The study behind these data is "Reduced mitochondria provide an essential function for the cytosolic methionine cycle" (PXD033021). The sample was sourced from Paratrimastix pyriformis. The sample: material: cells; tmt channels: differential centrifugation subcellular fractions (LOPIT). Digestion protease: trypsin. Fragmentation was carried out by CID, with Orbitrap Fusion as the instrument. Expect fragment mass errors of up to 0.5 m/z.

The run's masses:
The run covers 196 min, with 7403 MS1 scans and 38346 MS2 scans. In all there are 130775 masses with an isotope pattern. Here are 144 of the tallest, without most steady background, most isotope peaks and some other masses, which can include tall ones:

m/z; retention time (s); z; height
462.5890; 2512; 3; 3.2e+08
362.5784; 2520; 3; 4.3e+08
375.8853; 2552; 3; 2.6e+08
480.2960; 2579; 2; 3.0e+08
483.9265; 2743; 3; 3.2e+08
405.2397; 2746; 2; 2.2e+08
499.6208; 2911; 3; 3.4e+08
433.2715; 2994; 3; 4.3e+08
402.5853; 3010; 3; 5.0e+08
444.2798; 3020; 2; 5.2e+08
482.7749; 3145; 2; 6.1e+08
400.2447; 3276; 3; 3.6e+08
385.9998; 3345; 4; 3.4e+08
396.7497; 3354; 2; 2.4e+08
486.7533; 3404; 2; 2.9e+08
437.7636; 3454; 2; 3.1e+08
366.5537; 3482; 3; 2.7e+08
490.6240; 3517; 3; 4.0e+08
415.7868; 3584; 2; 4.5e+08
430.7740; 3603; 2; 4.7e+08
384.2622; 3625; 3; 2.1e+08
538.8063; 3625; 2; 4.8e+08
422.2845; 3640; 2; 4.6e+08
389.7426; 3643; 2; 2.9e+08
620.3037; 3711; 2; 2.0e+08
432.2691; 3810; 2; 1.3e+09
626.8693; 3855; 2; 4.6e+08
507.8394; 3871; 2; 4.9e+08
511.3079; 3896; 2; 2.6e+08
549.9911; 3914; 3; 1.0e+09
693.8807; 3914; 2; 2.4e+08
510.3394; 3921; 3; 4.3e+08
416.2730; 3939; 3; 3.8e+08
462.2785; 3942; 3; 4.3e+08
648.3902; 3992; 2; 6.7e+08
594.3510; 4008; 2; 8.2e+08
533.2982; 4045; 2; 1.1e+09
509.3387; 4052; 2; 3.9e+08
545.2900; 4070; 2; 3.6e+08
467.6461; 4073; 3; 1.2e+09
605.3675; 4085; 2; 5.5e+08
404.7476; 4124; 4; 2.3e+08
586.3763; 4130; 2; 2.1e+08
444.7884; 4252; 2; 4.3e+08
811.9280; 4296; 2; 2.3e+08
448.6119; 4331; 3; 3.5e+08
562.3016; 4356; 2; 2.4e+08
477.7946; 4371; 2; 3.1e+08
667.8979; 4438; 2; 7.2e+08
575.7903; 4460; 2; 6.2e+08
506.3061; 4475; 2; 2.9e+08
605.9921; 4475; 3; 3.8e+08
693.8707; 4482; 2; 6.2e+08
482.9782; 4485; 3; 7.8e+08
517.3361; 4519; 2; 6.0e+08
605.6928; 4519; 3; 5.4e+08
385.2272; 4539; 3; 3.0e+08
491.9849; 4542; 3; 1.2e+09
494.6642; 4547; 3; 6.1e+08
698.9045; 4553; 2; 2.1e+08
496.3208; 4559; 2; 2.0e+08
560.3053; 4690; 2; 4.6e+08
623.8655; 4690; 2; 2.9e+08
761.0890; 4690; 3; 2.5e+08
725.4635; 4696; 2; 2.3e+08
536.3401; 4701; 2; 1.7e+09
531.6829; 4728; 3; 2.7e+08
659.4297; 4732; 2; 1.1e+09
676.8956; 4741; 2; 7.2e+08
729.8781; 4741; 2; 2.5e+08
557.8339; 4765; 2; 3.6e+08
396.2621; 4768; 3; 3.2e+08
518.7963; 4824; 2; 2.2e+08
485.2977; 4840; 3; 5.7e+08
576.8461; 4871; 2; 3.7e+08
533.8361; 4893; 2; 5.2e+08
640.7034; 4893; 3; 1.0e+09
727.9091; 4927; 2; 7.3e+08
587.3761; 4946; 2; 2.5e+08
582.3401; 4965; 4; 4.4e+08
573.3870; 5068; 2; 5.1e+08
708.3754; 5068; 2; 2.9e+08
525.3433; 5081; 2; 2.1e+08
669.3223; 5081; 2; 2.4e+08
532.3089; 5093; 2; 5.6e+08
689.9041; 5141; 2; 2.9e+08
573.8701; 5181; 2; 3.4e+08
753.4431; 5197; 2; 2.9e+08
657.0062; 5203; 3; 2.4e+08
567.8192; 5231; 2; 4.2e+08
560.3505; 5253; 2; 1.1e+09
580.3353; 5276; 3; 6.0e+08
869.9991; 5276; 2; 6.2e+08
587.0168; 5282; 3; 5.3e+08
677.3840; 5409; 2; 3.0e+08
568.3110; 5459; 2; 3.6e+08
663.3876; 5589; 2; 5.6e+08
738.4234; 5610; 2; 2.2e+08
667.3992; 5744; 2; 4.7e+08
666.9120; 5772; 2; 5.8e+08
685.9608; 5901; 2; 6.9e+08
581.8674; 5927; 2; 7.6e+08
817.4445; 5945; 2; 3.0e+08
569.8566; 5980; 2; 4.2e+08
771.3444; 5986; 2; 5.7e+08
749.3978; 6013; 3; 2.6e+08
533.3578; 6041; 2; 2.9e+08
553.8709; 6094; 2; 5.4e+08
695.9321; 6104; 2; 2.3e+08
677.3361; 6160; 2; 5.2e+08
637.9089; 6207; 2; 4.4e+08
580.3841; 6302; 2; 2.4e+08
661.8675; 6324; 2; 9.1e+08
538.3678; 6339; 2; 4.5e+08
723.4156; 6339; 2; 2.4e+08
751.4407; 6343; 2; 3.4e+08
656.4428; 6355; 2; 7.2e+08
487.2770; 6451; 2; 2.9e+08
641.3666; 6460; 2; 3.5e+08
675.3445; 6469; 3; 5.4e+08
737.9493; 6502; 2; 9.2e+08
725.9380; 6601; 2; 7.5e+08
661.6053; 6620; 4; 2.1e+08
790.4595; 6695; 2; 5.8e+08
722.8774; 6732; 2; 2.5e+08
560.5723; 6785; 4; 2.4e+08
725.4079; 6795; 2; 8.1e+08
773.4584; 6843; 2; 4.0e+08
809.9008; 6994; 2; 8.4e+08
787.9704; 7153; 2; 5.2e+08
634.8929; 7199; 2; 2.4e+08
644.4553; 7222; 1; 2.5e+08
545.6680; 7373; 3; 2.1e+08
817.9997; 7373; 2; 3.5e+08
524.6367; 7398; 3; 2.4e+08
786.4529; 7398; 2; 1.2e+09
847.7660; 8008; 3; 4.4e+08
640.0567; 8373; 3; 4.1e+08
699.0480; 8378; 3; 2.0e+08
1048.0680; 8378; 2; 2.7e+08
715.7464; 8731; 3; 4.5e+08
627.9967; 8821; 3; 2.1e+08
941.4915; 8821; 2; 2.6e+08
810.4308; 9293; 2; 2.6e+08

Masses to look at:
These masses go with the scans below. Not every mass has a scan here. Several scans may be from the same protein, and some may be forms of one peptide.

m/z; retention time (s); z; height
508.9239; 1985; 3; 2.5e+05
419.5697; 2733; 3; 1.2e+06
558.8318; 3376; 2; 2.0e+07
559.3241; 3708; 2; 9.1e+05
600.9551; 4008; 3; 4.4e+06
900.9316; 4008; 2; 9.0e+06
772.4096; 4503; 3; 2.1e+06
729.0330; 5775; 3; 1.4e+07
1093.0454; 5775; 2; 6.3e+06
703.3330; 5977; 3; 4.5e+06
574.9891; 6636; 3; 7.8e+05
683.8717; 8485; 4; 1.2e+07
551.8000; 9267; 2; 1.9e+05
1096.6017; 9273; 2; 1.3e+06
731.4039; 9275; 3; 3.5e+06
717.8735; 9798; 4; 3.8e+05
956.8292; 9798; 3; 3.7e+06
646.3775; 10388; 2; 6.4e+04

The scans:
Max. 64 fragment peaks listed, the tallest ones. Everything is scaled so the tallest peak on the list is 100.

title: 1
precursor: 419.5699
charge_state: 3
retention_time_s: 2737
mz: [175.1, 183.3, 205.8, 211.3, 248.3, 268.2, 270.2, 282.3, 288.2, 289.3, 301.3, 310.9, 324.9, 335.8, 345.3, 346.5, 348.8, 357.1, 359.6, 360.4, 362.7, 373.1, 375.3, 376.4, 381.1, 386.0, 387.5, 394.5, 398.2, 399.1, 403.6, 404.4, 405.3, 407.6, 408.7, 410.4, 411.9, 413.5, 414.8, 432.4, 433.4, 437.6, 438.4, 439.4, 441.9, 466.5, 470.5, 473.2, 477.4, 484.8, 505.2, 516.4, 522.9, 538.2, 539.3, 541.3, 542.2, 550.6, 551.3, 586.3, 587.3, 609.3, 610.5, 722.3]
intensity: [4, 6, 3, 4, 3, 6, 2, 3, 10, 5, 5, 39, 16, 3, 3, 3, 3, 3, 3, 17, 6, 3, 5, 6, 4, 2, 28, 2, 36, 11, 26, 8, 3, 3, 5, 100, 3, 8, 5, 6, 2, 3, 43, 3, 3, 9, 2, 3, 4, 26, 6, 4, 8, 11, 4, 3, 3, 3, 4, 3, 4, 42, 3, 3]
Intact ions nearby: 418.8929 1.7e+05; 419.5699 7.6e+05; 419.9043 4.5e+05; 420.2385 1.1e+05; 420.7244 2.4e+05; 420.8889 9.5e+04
Peak annotations:
y(1)	175.1
y(3)	375.3
y(4)	538.2
y(5)	609.3
y(6)	722.3
b(1)	301.3
b(2)	438.4
b(4)^2	324.9
b(5)^2	360.4
y(7)^2 or a(2)	410.4
b(2) 13C	439.4
y(4) 13C	539.3
Shortlist:
- [TMT6plex]-AHPLAYAER [99%]
From: ornithine carbamoyltransferase (PAPYR_1385, A0ABQ8UXT3)

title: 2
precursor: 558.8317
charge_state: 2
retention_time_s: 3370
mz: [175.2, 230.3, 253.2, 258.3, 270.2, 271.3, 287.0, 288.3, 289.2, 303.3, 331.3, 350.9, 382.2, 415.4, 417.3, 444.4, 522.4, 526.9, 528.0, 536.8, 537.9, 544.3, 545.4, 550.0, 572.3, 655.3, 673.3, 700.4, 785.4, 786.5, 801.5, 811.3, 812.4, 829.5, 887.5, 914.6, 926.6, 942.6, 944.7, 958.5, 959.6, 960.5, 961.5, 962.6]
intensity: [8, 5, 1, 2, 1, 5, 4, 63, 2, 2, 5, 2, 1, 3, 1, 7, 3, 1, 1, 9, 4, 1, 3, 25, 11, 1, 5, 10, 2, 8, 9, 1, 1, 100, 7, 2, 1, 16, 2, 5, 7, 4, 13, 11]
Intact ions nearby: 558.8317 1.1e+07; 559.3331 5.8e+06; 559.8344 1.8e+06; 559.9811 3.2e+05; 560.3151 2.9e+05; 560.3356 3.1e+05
Peak annotations:
y(1)	175.2
y(2)	288.3
y(3)	417.3
y(4)	545.4
y(5)	673.3
y(6)	786.5
b(1)	331.3
b(2)	444.4
b(3)	572.3
b(4)	700.4
b(5)	829.5
b(6)	942.6
y(2)-NH3	271.3
a(5)	801.5
prec-H2O^2	550.0
Shortlist:
- [TMT6plex]-TLQQEIR [95%]
From: BAR domain (PAPYR_4423, A0ABQ8UKC2)

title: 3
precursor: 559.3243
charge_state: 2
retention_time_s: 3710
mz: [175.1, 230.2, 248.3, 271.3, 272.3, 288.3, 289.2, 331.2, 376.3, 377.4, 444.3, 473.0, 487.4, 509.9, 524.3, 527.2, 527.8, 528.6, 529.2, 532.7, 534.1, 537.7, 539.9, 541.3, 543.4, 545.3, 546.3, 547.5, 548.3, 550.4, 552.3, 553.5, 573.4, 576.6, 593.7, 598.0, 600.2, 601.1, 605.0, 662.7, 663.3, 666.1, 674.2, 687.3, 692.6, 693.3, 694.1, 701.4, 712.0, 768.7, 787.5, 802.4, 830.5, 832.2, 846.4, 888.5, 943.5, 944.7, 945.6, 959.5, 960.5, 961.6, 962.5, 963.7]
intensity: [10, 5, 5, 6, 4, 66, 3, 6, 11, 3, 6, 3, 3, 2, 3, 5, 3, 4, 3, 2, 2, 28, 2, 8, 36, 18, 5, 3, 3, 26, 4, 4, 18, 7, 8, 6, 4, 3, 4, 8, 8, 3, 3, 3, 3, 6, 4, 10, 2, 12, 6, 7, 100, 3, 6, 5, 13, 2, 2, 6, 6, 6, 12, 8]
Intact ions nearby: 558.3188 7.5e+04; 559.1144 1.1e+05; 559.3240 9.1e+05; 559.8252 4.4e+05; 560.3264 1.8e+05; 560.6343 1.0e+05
Compared with scan 2, this peptide measures about 0.99 Da heavier. The peaks in common include that scan's b(1), b(2), y(1), y(2) and y(4).
Peak annotations:
y(1)	175.1
y(2)	288.3
y(4)	545.3
y(6)	787.5
b(1)	331.2
b(2)	444.3
b(3)	573.4
b(4)	701.4
b(5)	830.5
b(6)	943.5
y(2)-NH3	271.3
a(5)	802.4
prec-H2O^2	550.4
y(4) 13C	546.3
b(6) 13C	944.7
Shortlist:
- [TMT6plex]-TLQ[Deamidated]QEIR [98%]
From: BAR domain (PAPYR_4423, A0ABQ8UKC2)

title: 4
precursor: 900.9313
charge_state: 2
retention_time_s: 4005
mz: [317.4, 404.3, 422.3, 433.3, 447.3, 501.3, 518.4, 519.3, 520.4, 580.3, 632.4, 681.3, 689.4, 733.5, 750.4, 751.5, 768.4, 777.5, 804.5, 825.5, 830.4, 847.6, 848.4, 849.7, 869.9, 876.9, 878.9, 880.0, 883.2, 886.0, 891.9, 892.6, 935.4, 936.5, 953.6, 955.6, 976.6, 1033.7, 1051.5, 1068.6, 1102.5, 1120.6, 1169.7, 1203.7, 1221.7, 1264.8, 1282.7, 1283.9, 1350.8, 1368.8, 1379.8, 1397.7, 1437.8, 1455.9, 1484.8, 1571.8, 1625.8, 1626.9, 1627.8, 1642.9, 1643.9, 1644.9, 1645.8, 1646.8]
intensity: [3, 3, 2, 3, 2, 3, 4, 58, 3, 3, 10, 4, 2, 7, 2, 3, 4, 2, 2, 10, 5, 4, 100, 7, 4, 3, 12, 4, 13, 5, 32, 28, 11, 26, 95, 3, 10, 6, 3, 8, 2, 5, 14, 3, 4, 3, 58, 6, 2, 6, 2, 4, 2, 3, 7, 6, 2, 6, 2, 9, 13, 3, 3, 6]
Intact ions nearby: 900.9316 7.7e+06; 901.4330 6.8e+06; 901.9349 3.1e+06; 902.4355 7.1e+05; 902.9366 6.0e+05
Peak annotations:
y(4)	433.3
y(5)	580.3
y(6)	681.3
y(7)	768.4
y(8)	825.5
y(9)	953.6
y(10)	1068.6
y(11)	1169.7
y(12)	1282.7
y(13)	1397.7
b(1)	317.4
b(2)	404.3
b(3)	519.3
b(4)	632.4
b(5)	733.5
b(6)	848.4
b(7)	976.6
b(8)	1033.7
b(9)	1120.6
b(10)	1221.7
b(11)	1368.8
b(12)	1455.9
b(14)	1626.9
y(7)-H2O	750.4
y(7)-NH3	751.5
y(9)-H2O	935.4
y(9)-NH3	936.5
y(10)-NH3	1051.5
y(12)-H2O	1264.8
y(13)-H2O	1379.8
b(3)-H2O	501.3
b(6)-H2O	830.4
b(9)-H2O	1102.5
b(10)-H2O	1203.7
b(11)-H2O	1350.8
b(12)-H2O	1437.8
prec-H2O^2	891.9
b(3) 13C	520.4
y(12) 13C	1283.9
b(14) 13C	1627.8
Shortlist:
- [TMT6plex]-SSDLTDQGSTFSGNR [99%]
From: Right handed beta helix domain-containing protein (PAPYR_4269, A0ABQ8UK05)

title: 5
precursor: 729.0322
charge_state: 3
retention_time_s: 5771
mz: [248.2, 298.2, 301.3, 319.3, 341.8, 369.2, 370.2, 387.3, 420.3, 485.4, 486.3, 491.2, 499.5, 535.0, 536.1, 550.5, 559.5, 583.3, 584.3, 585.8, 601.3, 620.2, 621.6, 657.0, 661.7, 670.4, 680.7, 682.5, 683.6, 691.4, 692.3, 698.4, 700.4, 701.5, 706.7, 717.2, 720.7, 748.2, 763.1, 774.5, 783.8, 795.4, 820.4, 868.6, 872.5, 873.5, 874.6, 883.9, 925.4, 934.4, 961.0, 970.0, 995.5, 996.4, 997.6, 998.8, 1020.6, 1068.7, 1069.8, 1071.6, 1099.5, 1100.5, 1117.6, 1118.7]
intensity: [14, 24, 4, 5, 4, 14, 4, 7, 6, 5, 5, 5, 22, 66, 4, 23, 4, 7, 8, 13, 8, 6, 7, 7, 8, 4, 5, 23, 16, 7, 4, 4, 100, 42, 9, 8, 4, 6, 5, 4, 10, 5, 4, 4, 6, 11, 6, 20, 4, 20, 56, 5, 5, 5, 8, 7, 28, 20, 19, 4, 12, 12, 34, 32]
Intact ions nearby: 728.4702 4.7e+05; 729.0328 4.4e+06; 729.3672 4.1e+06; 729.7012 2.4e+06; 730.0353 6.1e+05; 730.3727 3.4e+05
Peak annotations:
y(2)	248.2
y(3)	319.3
y(4)	420.3
y(7)	691.4
y(8)	820.4
y(11)	1117.6
b(5)	601.3
b(6)	700.4
b(8)	868.6
b(9)	997.6
b(9)^2	499.5
b(10)	1068.7
b(10)^2	535.0
b(15)^2	783.8
b(17)^2	883.9
y(9)-H2O	873.5
b(6)-H2O	682.5
b(15)-H2O^2	774.5
y(7) 13C	692.3
b(6) 13C	701.5
y(9)-H2O 13C	874.6
Shortlist:
- [TMT6plex]-AAAASVPAEAPEAEAEATATQ [99%]
From: BAR domain (PAPYR_4423, A0ABQ8UKC2)

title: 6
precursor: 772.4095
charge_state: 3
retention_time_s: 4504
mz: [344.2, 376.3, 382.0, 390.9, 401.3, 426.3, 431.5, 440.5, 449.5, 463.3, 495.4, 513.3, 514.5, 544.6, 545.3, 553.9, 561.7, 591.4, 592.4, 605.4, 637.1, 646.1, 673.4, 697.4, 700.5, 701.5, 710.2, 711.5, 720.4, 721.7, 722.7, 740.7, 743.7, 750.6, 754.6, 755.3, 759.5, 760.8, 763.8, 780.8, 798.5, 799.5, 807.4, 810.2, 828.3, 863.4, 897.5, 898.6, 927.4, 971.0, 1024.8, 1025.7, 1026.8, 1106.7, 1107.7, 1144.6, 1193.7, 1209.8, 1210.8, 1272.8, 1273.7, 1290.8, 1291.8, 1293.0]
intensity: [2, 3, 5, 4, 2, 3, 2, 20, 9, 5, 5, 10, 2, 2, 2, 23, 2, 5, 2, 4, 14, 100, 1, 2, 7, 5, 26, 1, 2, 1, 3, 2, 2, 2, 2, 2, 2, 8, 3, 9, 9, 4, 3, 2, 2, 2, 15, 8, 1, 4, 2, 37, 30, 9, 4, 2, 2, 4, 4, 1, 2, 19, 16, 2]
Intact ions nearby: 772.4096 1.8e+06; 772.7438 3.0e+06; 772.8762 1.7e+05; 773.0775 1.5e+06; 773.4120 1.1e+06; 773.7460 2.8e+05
Peak annotations:
y(1)	376.3
y(2)	463.3
y(3)	591.4
y(5)	807.4
y(8)	1106.7
y(8)^2	553.9
y(10)	1290.8
y(10)^2	646.1
y(11)^2	710.2
b(2)	426.3
b(3)	513.3
b(5)	697.4
b(6)	798.5
b(7)	897.5
b(7)^2	449.5
b(8)	1025.7
b(10)	1209.8
b(10)^2	605.4
y(10)-H2O^2	637.1
b(3)-H2O	495.4
b(3) 13C	514.5
b(6) 13C	799.5
b(7) 13C	898.6
b(8) 13C	1026.8
y(8) 13C	1107.7
y(10) 13C	1291.8
Shortlist:
- [TMT6plex]-PVSPSTVQPSPSDSEQSK[TMT6plex] [99%]
From: Membrane bound O-acyl transferase family protein (PAPYR_6529, A0ABQ8UHG5)

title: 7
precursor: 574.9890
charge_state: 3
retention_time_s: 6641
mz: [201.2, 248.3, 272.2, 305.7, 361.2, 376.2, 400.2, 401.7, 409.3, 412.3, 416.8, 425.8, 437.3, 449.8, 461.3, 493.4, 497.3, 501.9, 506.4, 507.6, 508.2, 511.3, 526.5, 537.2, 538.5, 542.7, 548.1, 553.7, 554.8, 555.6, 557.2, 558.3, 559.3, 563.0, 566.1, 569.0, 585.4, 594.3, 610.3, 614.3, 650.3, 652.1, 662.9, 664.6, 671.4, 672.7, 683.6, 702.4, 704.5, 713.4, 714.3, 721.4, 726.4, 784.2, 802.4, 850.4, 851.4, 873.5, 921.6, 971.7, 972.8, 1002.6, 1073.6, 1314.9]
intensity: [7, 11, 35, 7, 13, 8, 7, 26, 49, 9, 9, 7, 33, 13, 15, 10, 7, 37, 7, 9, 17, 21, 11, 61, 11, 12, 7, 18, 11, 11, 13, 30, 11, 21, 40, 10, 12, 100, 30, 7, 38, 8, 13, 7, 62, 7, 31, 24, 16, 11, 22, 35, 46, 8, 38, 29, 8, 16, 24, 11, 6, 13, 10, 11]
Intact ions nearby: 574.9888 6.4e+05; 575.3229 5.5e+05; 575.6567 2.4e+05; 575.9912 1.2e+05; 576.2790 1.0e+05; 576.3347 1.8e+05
Peak annotations:
y(2)	272.2
y(3)	409.3
y(4)	537.2
y(5)	650.3
y(6)	721.4
y(6)^2	361.2
y(7)	850.4
y(7)^2	425.8
y(8)^2	461.3
y(9)^2	526.5
b(3)	558.3
b(4)	671.4
b(5)	802.4
b(5)^2	401.7
b(6)	873.5
b(6)^2	437.3
b(7)	1002.6
b(7)^2	501.9
b(8)	1073.6
b(9)^2	594.3
b(11)^2	726.4
y(7)-H2O^2	416.8
b(2)-H2O	412.3
prec-H2O^3	569.0
b(3) 13C	559.3
y(7) 13C	851.4
Shortlist:
- [TMT6plex]-LSQLMAEALQHPR [99%]
From: Proteasome-associated protein ECM29 (PAPYR_4887, A0ABQ8UJV9)

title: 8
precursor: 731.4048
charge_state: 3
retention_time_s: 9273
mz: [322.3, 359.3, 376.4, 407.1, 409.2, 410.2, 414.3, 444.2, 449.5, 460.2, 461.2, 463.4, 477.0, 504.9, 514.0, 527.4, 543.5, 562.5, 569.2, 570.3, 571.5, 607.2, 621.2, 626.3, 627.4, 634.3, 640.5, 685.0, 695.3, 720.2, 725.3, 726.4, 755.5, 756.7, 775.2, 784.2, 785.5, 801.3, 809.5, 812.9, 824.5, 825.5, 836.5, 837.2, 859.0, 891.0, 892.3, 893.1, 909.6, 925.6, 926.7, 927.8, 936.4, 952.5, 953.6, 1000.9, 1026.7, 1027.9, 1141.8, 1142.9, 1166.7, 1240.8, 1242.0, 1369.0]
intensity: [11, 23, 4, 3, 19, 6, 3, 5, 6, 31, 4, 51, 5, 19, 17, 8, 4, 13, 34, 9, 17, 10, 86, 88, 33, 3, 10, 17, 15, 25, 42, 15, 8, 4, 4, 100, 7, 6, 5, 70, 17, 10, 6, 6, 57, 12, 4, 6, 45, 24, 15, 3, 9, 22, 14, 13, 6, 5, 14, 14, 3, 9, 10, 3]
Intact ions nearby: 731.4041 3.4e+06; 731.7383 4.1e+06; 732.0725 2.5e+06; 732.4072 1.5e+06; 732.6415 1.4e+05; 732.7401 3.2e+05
Peak annotations:
y(2)	322.3
y(3)	409.2
y(4)	569.2
y(5)	626.3
y(6)	725.3
y(7)	824.5
y(8)	952.5
y(8)^2	477.0
y(10)	1166.7
y(11)^2	634.3
b(2)	414.3
b(3)	527.4
b(4)	640.5
b(5)	755.5
b(7)	925.6
b(7)^2	463.4
b(8)	1026.7
b(8)^2	514.0
b(9)	1141.8
b(9)^2	571.5
b(10)	1240.8
b(10)^2	621.2
b(11)^2	685.0
b(13)^2	784.2
b(14)^2	812.9
b(16)^2	936.4
b(9)-H2O^2	562.5
y(3) 13C	410.2
y(4) 13C	570.3
y(5) 13C	627.4
y(6) 13C	726.4
b(5) 13C	756.7
y(7) 13C	825.5
b(7) 13C	926.7
y(8) 13C	953.6
b(8) 13C	1027.9
Shortlist:
- [TMT6plex]-ALLLDGITDVQVVGC[Carbamidomethyl]SFR [99%]
From: Right handed beta helix domain-containing protein (PAPYR_4269, A0ABQ8UK05)

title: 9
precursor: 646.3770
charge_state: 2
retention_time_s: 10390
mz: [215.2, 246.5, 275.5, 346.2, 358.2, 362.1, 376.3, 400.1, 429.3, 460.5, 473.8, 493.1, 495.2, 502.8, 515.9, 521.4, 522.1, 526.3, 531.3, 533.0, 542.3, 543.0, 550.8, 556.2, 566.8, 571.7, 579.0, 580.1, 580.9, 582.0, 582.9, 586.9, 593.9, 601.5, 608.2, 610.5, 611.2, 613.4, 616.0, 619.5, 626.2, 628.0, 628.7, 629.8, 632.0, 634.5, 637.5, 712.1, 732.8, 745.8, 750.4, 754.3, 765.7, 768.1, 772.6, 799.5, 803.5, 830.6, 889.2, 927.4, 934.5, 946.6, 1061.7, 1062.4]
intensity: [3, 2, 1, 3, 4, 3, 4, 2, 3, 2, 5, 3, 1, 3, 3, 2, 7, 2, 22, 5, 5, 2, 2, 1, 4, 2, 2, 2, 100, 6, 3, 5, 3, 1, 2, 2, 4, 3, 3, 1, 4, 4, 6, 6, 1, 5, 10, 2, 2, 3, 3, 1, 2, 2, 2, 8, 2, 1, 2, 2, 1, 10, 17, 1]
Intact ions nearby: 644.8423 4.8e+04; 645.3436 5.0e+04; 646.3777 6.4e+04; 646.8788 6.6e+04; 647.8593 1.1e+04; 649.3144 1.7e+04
Peak annotations:
y(3)	346.2
y(4)	493.1
y(7)	750.4
b(1)	358.2
b(2)	429.3
b(3)	542.3
b(6)	799.5
b(7)	946.6
b(8)	1061.7
prec-H2O^2	637.5
Shortlist:
- [TMT6plex]-QALGSLFDVL [99%]
From: Proteasome-associated protein ECM29 (PAPYR_4887, A0ABQ8UJV9)

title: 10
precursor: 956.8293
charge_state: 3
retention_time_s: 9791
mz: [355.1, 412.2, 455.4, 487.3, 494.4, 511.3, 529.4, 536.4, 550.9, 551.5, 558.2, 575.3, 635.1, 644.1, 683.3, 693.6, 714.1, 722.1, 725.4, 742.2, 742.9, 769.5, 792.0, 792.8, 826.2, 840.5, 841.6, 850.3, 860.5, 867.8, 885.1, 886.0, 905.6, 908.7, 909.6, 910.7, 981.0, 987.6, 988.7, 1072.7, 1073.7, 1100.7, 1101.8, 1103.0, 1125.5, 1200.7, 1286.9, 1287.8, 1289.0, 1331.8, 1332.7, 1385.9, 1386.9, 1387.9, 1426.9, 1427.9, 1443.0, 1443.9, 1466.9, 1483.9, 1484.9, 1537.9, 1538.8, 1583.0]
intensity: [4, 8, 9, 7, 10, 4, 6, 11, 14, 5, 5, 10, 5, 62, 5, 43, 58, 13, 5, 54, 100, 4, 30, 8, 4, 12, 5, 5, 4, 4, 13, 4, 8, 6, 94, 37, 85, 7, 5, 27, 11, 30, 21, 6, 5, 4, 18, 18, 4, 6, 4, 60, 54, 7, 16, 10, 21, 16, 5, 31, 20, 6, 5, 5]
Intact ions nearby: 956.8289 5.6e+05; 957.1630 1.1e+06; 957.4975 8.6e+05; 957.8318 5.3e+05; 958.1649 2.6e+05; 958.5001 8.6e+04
Peak annotations:
y(2)	536.4
y(5)	909.6
y(5)^2	455.4
y(6)	1072.7
y(7)	1200.7
y(9)	1426.9
y(9)^2	714.1
y(10)	1483.9
y(10)^2	742.2
y(11)	1583.0
y(11)^2	792.0
y(12)^2	885.1
b(3)	529.4
b(5)	725.4
b(6)	840.5
b(7)	987.6
b(7)^2	494.4
b(8)	1100.7
b(9)	1286.9
b(9)^2	644.1
b(10)	1385.9
b(10)^2	693.6
b(11)	1443.0
b(11)^2	722.1
y(10)-NH3	1466.9
b(13)-H2O^2	826.2
b(6) 13C	841.6
y(5) 13C	910.7
b(7) 13C	988.7
y(6) 13C	1073.7
b(8) 13C	1101.8
b(9) 13C	1287.8
b(10) 13C	1386.9
y(9) 13C	1427.9
b(11) 13C	1443.9
y(10) 13C	1484.9
Shortlist:
- [TMT6plex]-AVEPVDFLWVGPEQYPEFC[Carbamidomethyl]K[TMT6plex] [99%]
From: Thioredoxin domain-containing protein (PAPYR_5642, A0ABQ8UJS3)

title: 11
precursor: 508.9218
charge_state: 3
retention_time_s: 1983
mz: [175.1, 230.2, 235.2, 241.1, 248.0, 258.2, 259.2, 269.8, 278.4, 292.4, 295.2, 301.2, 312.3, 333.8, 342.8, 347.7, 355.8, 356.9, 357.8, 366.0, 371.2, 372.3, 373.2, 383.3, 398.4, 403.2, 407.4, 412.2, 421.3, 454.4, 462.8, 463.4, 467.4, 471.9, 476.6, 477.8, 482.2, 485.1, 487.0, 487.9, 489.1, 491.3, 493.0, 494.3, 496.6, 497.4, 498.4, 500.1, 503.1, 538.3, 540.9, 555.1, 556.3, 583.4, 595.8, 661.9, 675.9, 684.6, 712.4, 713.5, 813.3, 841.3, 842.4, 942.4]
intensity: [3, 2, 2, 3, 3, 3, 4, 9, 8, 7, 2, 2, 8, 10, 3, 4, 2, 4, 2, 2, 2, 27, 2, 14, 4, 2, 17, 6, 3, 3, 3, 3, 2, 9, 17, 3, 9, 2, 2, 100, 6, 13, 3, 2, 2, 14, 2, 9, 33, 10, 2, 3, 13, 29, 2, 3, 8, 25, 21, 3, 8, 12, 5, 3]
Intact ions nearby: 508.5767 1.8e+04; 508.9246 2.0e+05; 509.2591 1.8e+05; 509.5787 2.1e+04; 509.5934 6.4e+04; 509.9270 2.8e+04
Peak annotations:
y(1)	175.1
y(2)	312.3
y(3)	383.3
y(5)	583.4
y(6)	712.4
y(6)^2	356.9
y(7)	841.3
y(7)^2	421.3
b(1)	301.2
b(2)	372.3
b(4)	556.3
b(5)	684.6
b(6)	813.3
b(6)^2	407.4
b(7)	942.4
b(7)^2	471.9
b(11)^2	675.9
y(4)-H2O	494.3
b(4)-H2O	538.3
prec-H2O^3	503.1
b(2) 13C	373.2
y(6) 13C	713.5
y(7) 13C	842.4
Shortlist:
- [TMT6plex]-AAPSQEEAEAHR [90%]
From: Proteasome-associated protein ECM29 (PAPYR_4887, A0ABQ8UJV9)

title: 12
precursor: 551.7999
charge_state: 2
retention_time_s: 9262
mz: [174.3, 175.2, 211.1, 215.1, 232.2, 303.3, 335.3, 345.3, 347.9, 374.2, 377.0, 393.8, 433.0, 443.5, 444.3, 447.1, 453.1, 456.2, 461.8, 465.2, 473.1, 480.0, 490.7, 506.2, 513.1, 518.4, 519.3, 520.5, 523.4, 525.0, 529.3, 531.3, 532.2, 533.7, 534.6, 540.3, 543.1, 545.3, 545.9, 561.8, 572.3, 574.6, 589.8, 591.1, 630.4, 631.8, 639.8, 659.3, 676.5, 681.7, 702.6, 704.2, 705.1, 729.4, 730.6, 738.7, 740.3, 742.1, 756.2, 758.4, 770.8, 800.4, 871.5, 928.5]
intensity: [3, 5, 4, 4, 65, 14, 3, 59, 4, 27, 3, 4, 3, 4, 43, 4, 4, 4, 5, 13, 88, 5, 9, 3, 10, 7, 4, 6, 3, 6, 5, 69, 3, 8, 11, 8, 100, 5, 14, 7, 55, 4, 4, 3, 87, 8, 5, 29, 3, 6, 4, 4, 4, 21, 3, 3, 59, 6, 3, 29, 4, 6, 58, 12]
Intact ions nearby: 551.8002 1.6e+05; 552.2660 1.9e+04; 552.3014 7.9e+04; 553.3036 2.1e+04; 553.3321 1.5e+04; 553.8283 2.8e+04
Peak annotations:
y(1)	175.2
y(2)	232.2
y(3)	345.3
y(4)	444.3
y(5)	531.3
y(6)	630.4
y(7)	729.4
y(8)	800.4
y(9)^2	465.2
b(2)	303.3
b(3)	374.2
b(4)	473.1
b(5)	572.3
b(6)	659.3
b(7)	758.4
b(8)	871.5
b(9)	928.5
y(2)-NH3	215.1
b(7)-H2O	740.3
prec-H2O^2	543.1
y(5) 13C	532.2
Shortlist:
- [Acetyl]-MEAVVSVLGR [99%]
From: Membrane bound O-acyl transferase family protein (PAPYR_6529, A0ABQ8UHG5)

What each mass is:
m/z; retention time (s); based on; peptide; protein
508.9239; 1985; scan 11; [TMT6plex]-AAPSQEEAEAHR; Proteasome-associated protein ECM29 (A0ABQ8UJV9)
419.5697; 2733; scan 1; [TMT6plex]-AHPLAYAER; ornithine carbamoyltransferase (A0ABQ8UXT3)
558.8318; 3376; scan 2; [TMT6plex]-TLQQEIR; BAR domain (A0ABQ8UKC2)
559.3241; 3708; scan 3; [TMT6plex]-TLQ[Deamidated]QEIR; BAR domain (A0ABQ8UKC2)
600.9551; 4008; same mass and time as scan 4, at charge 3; [TMT6plex]-SSDLTDQGSTFSGNR; Right handed beta helix domain-containing protein (A0ABQ8UK05)
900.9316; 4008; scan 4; [TMT6plex]-SSDLTDQGSTFSGNR; Right handed beta helix domain-containing protein (A0ABQ8UK05)
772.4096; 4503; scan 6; [TMT6plex]-PVSPSTVQPSPSDSEQSK[TMT6plex]; Membrane bound O-acyl transferase family protein (A0ABQ8UHG5)
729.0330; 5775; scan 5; [TMT6plex]-AAAASVPAEAPEAEAEATATQ; BAR domain (A0ABQ8UKC2)
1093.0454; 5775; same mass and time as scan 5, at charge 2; [TMT6plex]-AAAASVPAEAPEAEAEATATQ; BAR domain (A0ABQ8UKC2)
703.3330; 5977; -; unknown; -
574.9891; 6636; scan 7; [TMT6plex]-LSQLMAEALQHPR; Proteasome-associated protein ECM29 (A0ABQ8UJV9)
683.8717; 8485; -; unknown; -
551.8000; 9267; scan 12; [Acetyl]-MEAVVSVLGR; Membrane bound O-acyl transferase family protein (A0ABQ8UHG5)
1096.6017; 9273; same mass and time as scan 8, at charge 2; [TMT6plex]-ALLLDGITDVQVVGC[Carbamidomethyl]SFR; Right handed beta helix domain-containing protein (A0ABQ8UK05)
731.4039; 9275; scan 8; [TMT6plex]-ALLLDGITDVQVVGC[Carbamidomethyl]SFR; Right handed beta helix domain-containing protein (A0ABQ8UK05)
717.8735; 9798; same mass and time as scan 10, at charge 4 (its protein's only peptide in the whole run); [TMT6plex]-AVEPVDFLWVGPEQYPEFC[Carbamidomethyl]K[TMT6plex]; Thioredoxin domain-containing protein (A0ABQ8UJS3) (rests on one peptide)
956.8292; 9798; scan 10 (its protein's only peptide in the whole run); [TMT6plex]-AVEPVDFLWVGPEQYPEFC[Carbamidomethyl]K[TMT6plex]; Thioredoxin domain-containing protein (A0ABQ8UJS3) (rests on one peptide)
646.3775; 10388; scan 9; [TMT6plex]-QALGSLFDVL; Proteasome-associated protein ECM29 (A0ABQ8UJV9)

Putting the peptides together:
- Scans 2, 3 and 5: 2 peptides of BAR domain (PAPYR_4423, A0ABQ8UKC2). These scans cover residues 238-265 of its 265 residues.
- Scans 4 and 8: 2 peptides of Right handed beta helix domain-containing protein (PAPYR_4269, A0ABQ8UK05). These scans cover residues 123-140 and 499-513 of its 722 residues.
- Scans 6 and 12: 2 peptides of Membrane bound O-acyl transferase family protein (PAPYR_6529, A0ABQ8UHG5). These scans cover residues 2-11 and 471-488 of its 490 residues.
- Scans 7, 9 and 11: 3 peptides of Proteasome-associated protein ECM29 (PAPYR_4887, A0ABQ8UJV9). These scans cover residues 551-563, 844-853 and 1837-1848 of its 2239 residues.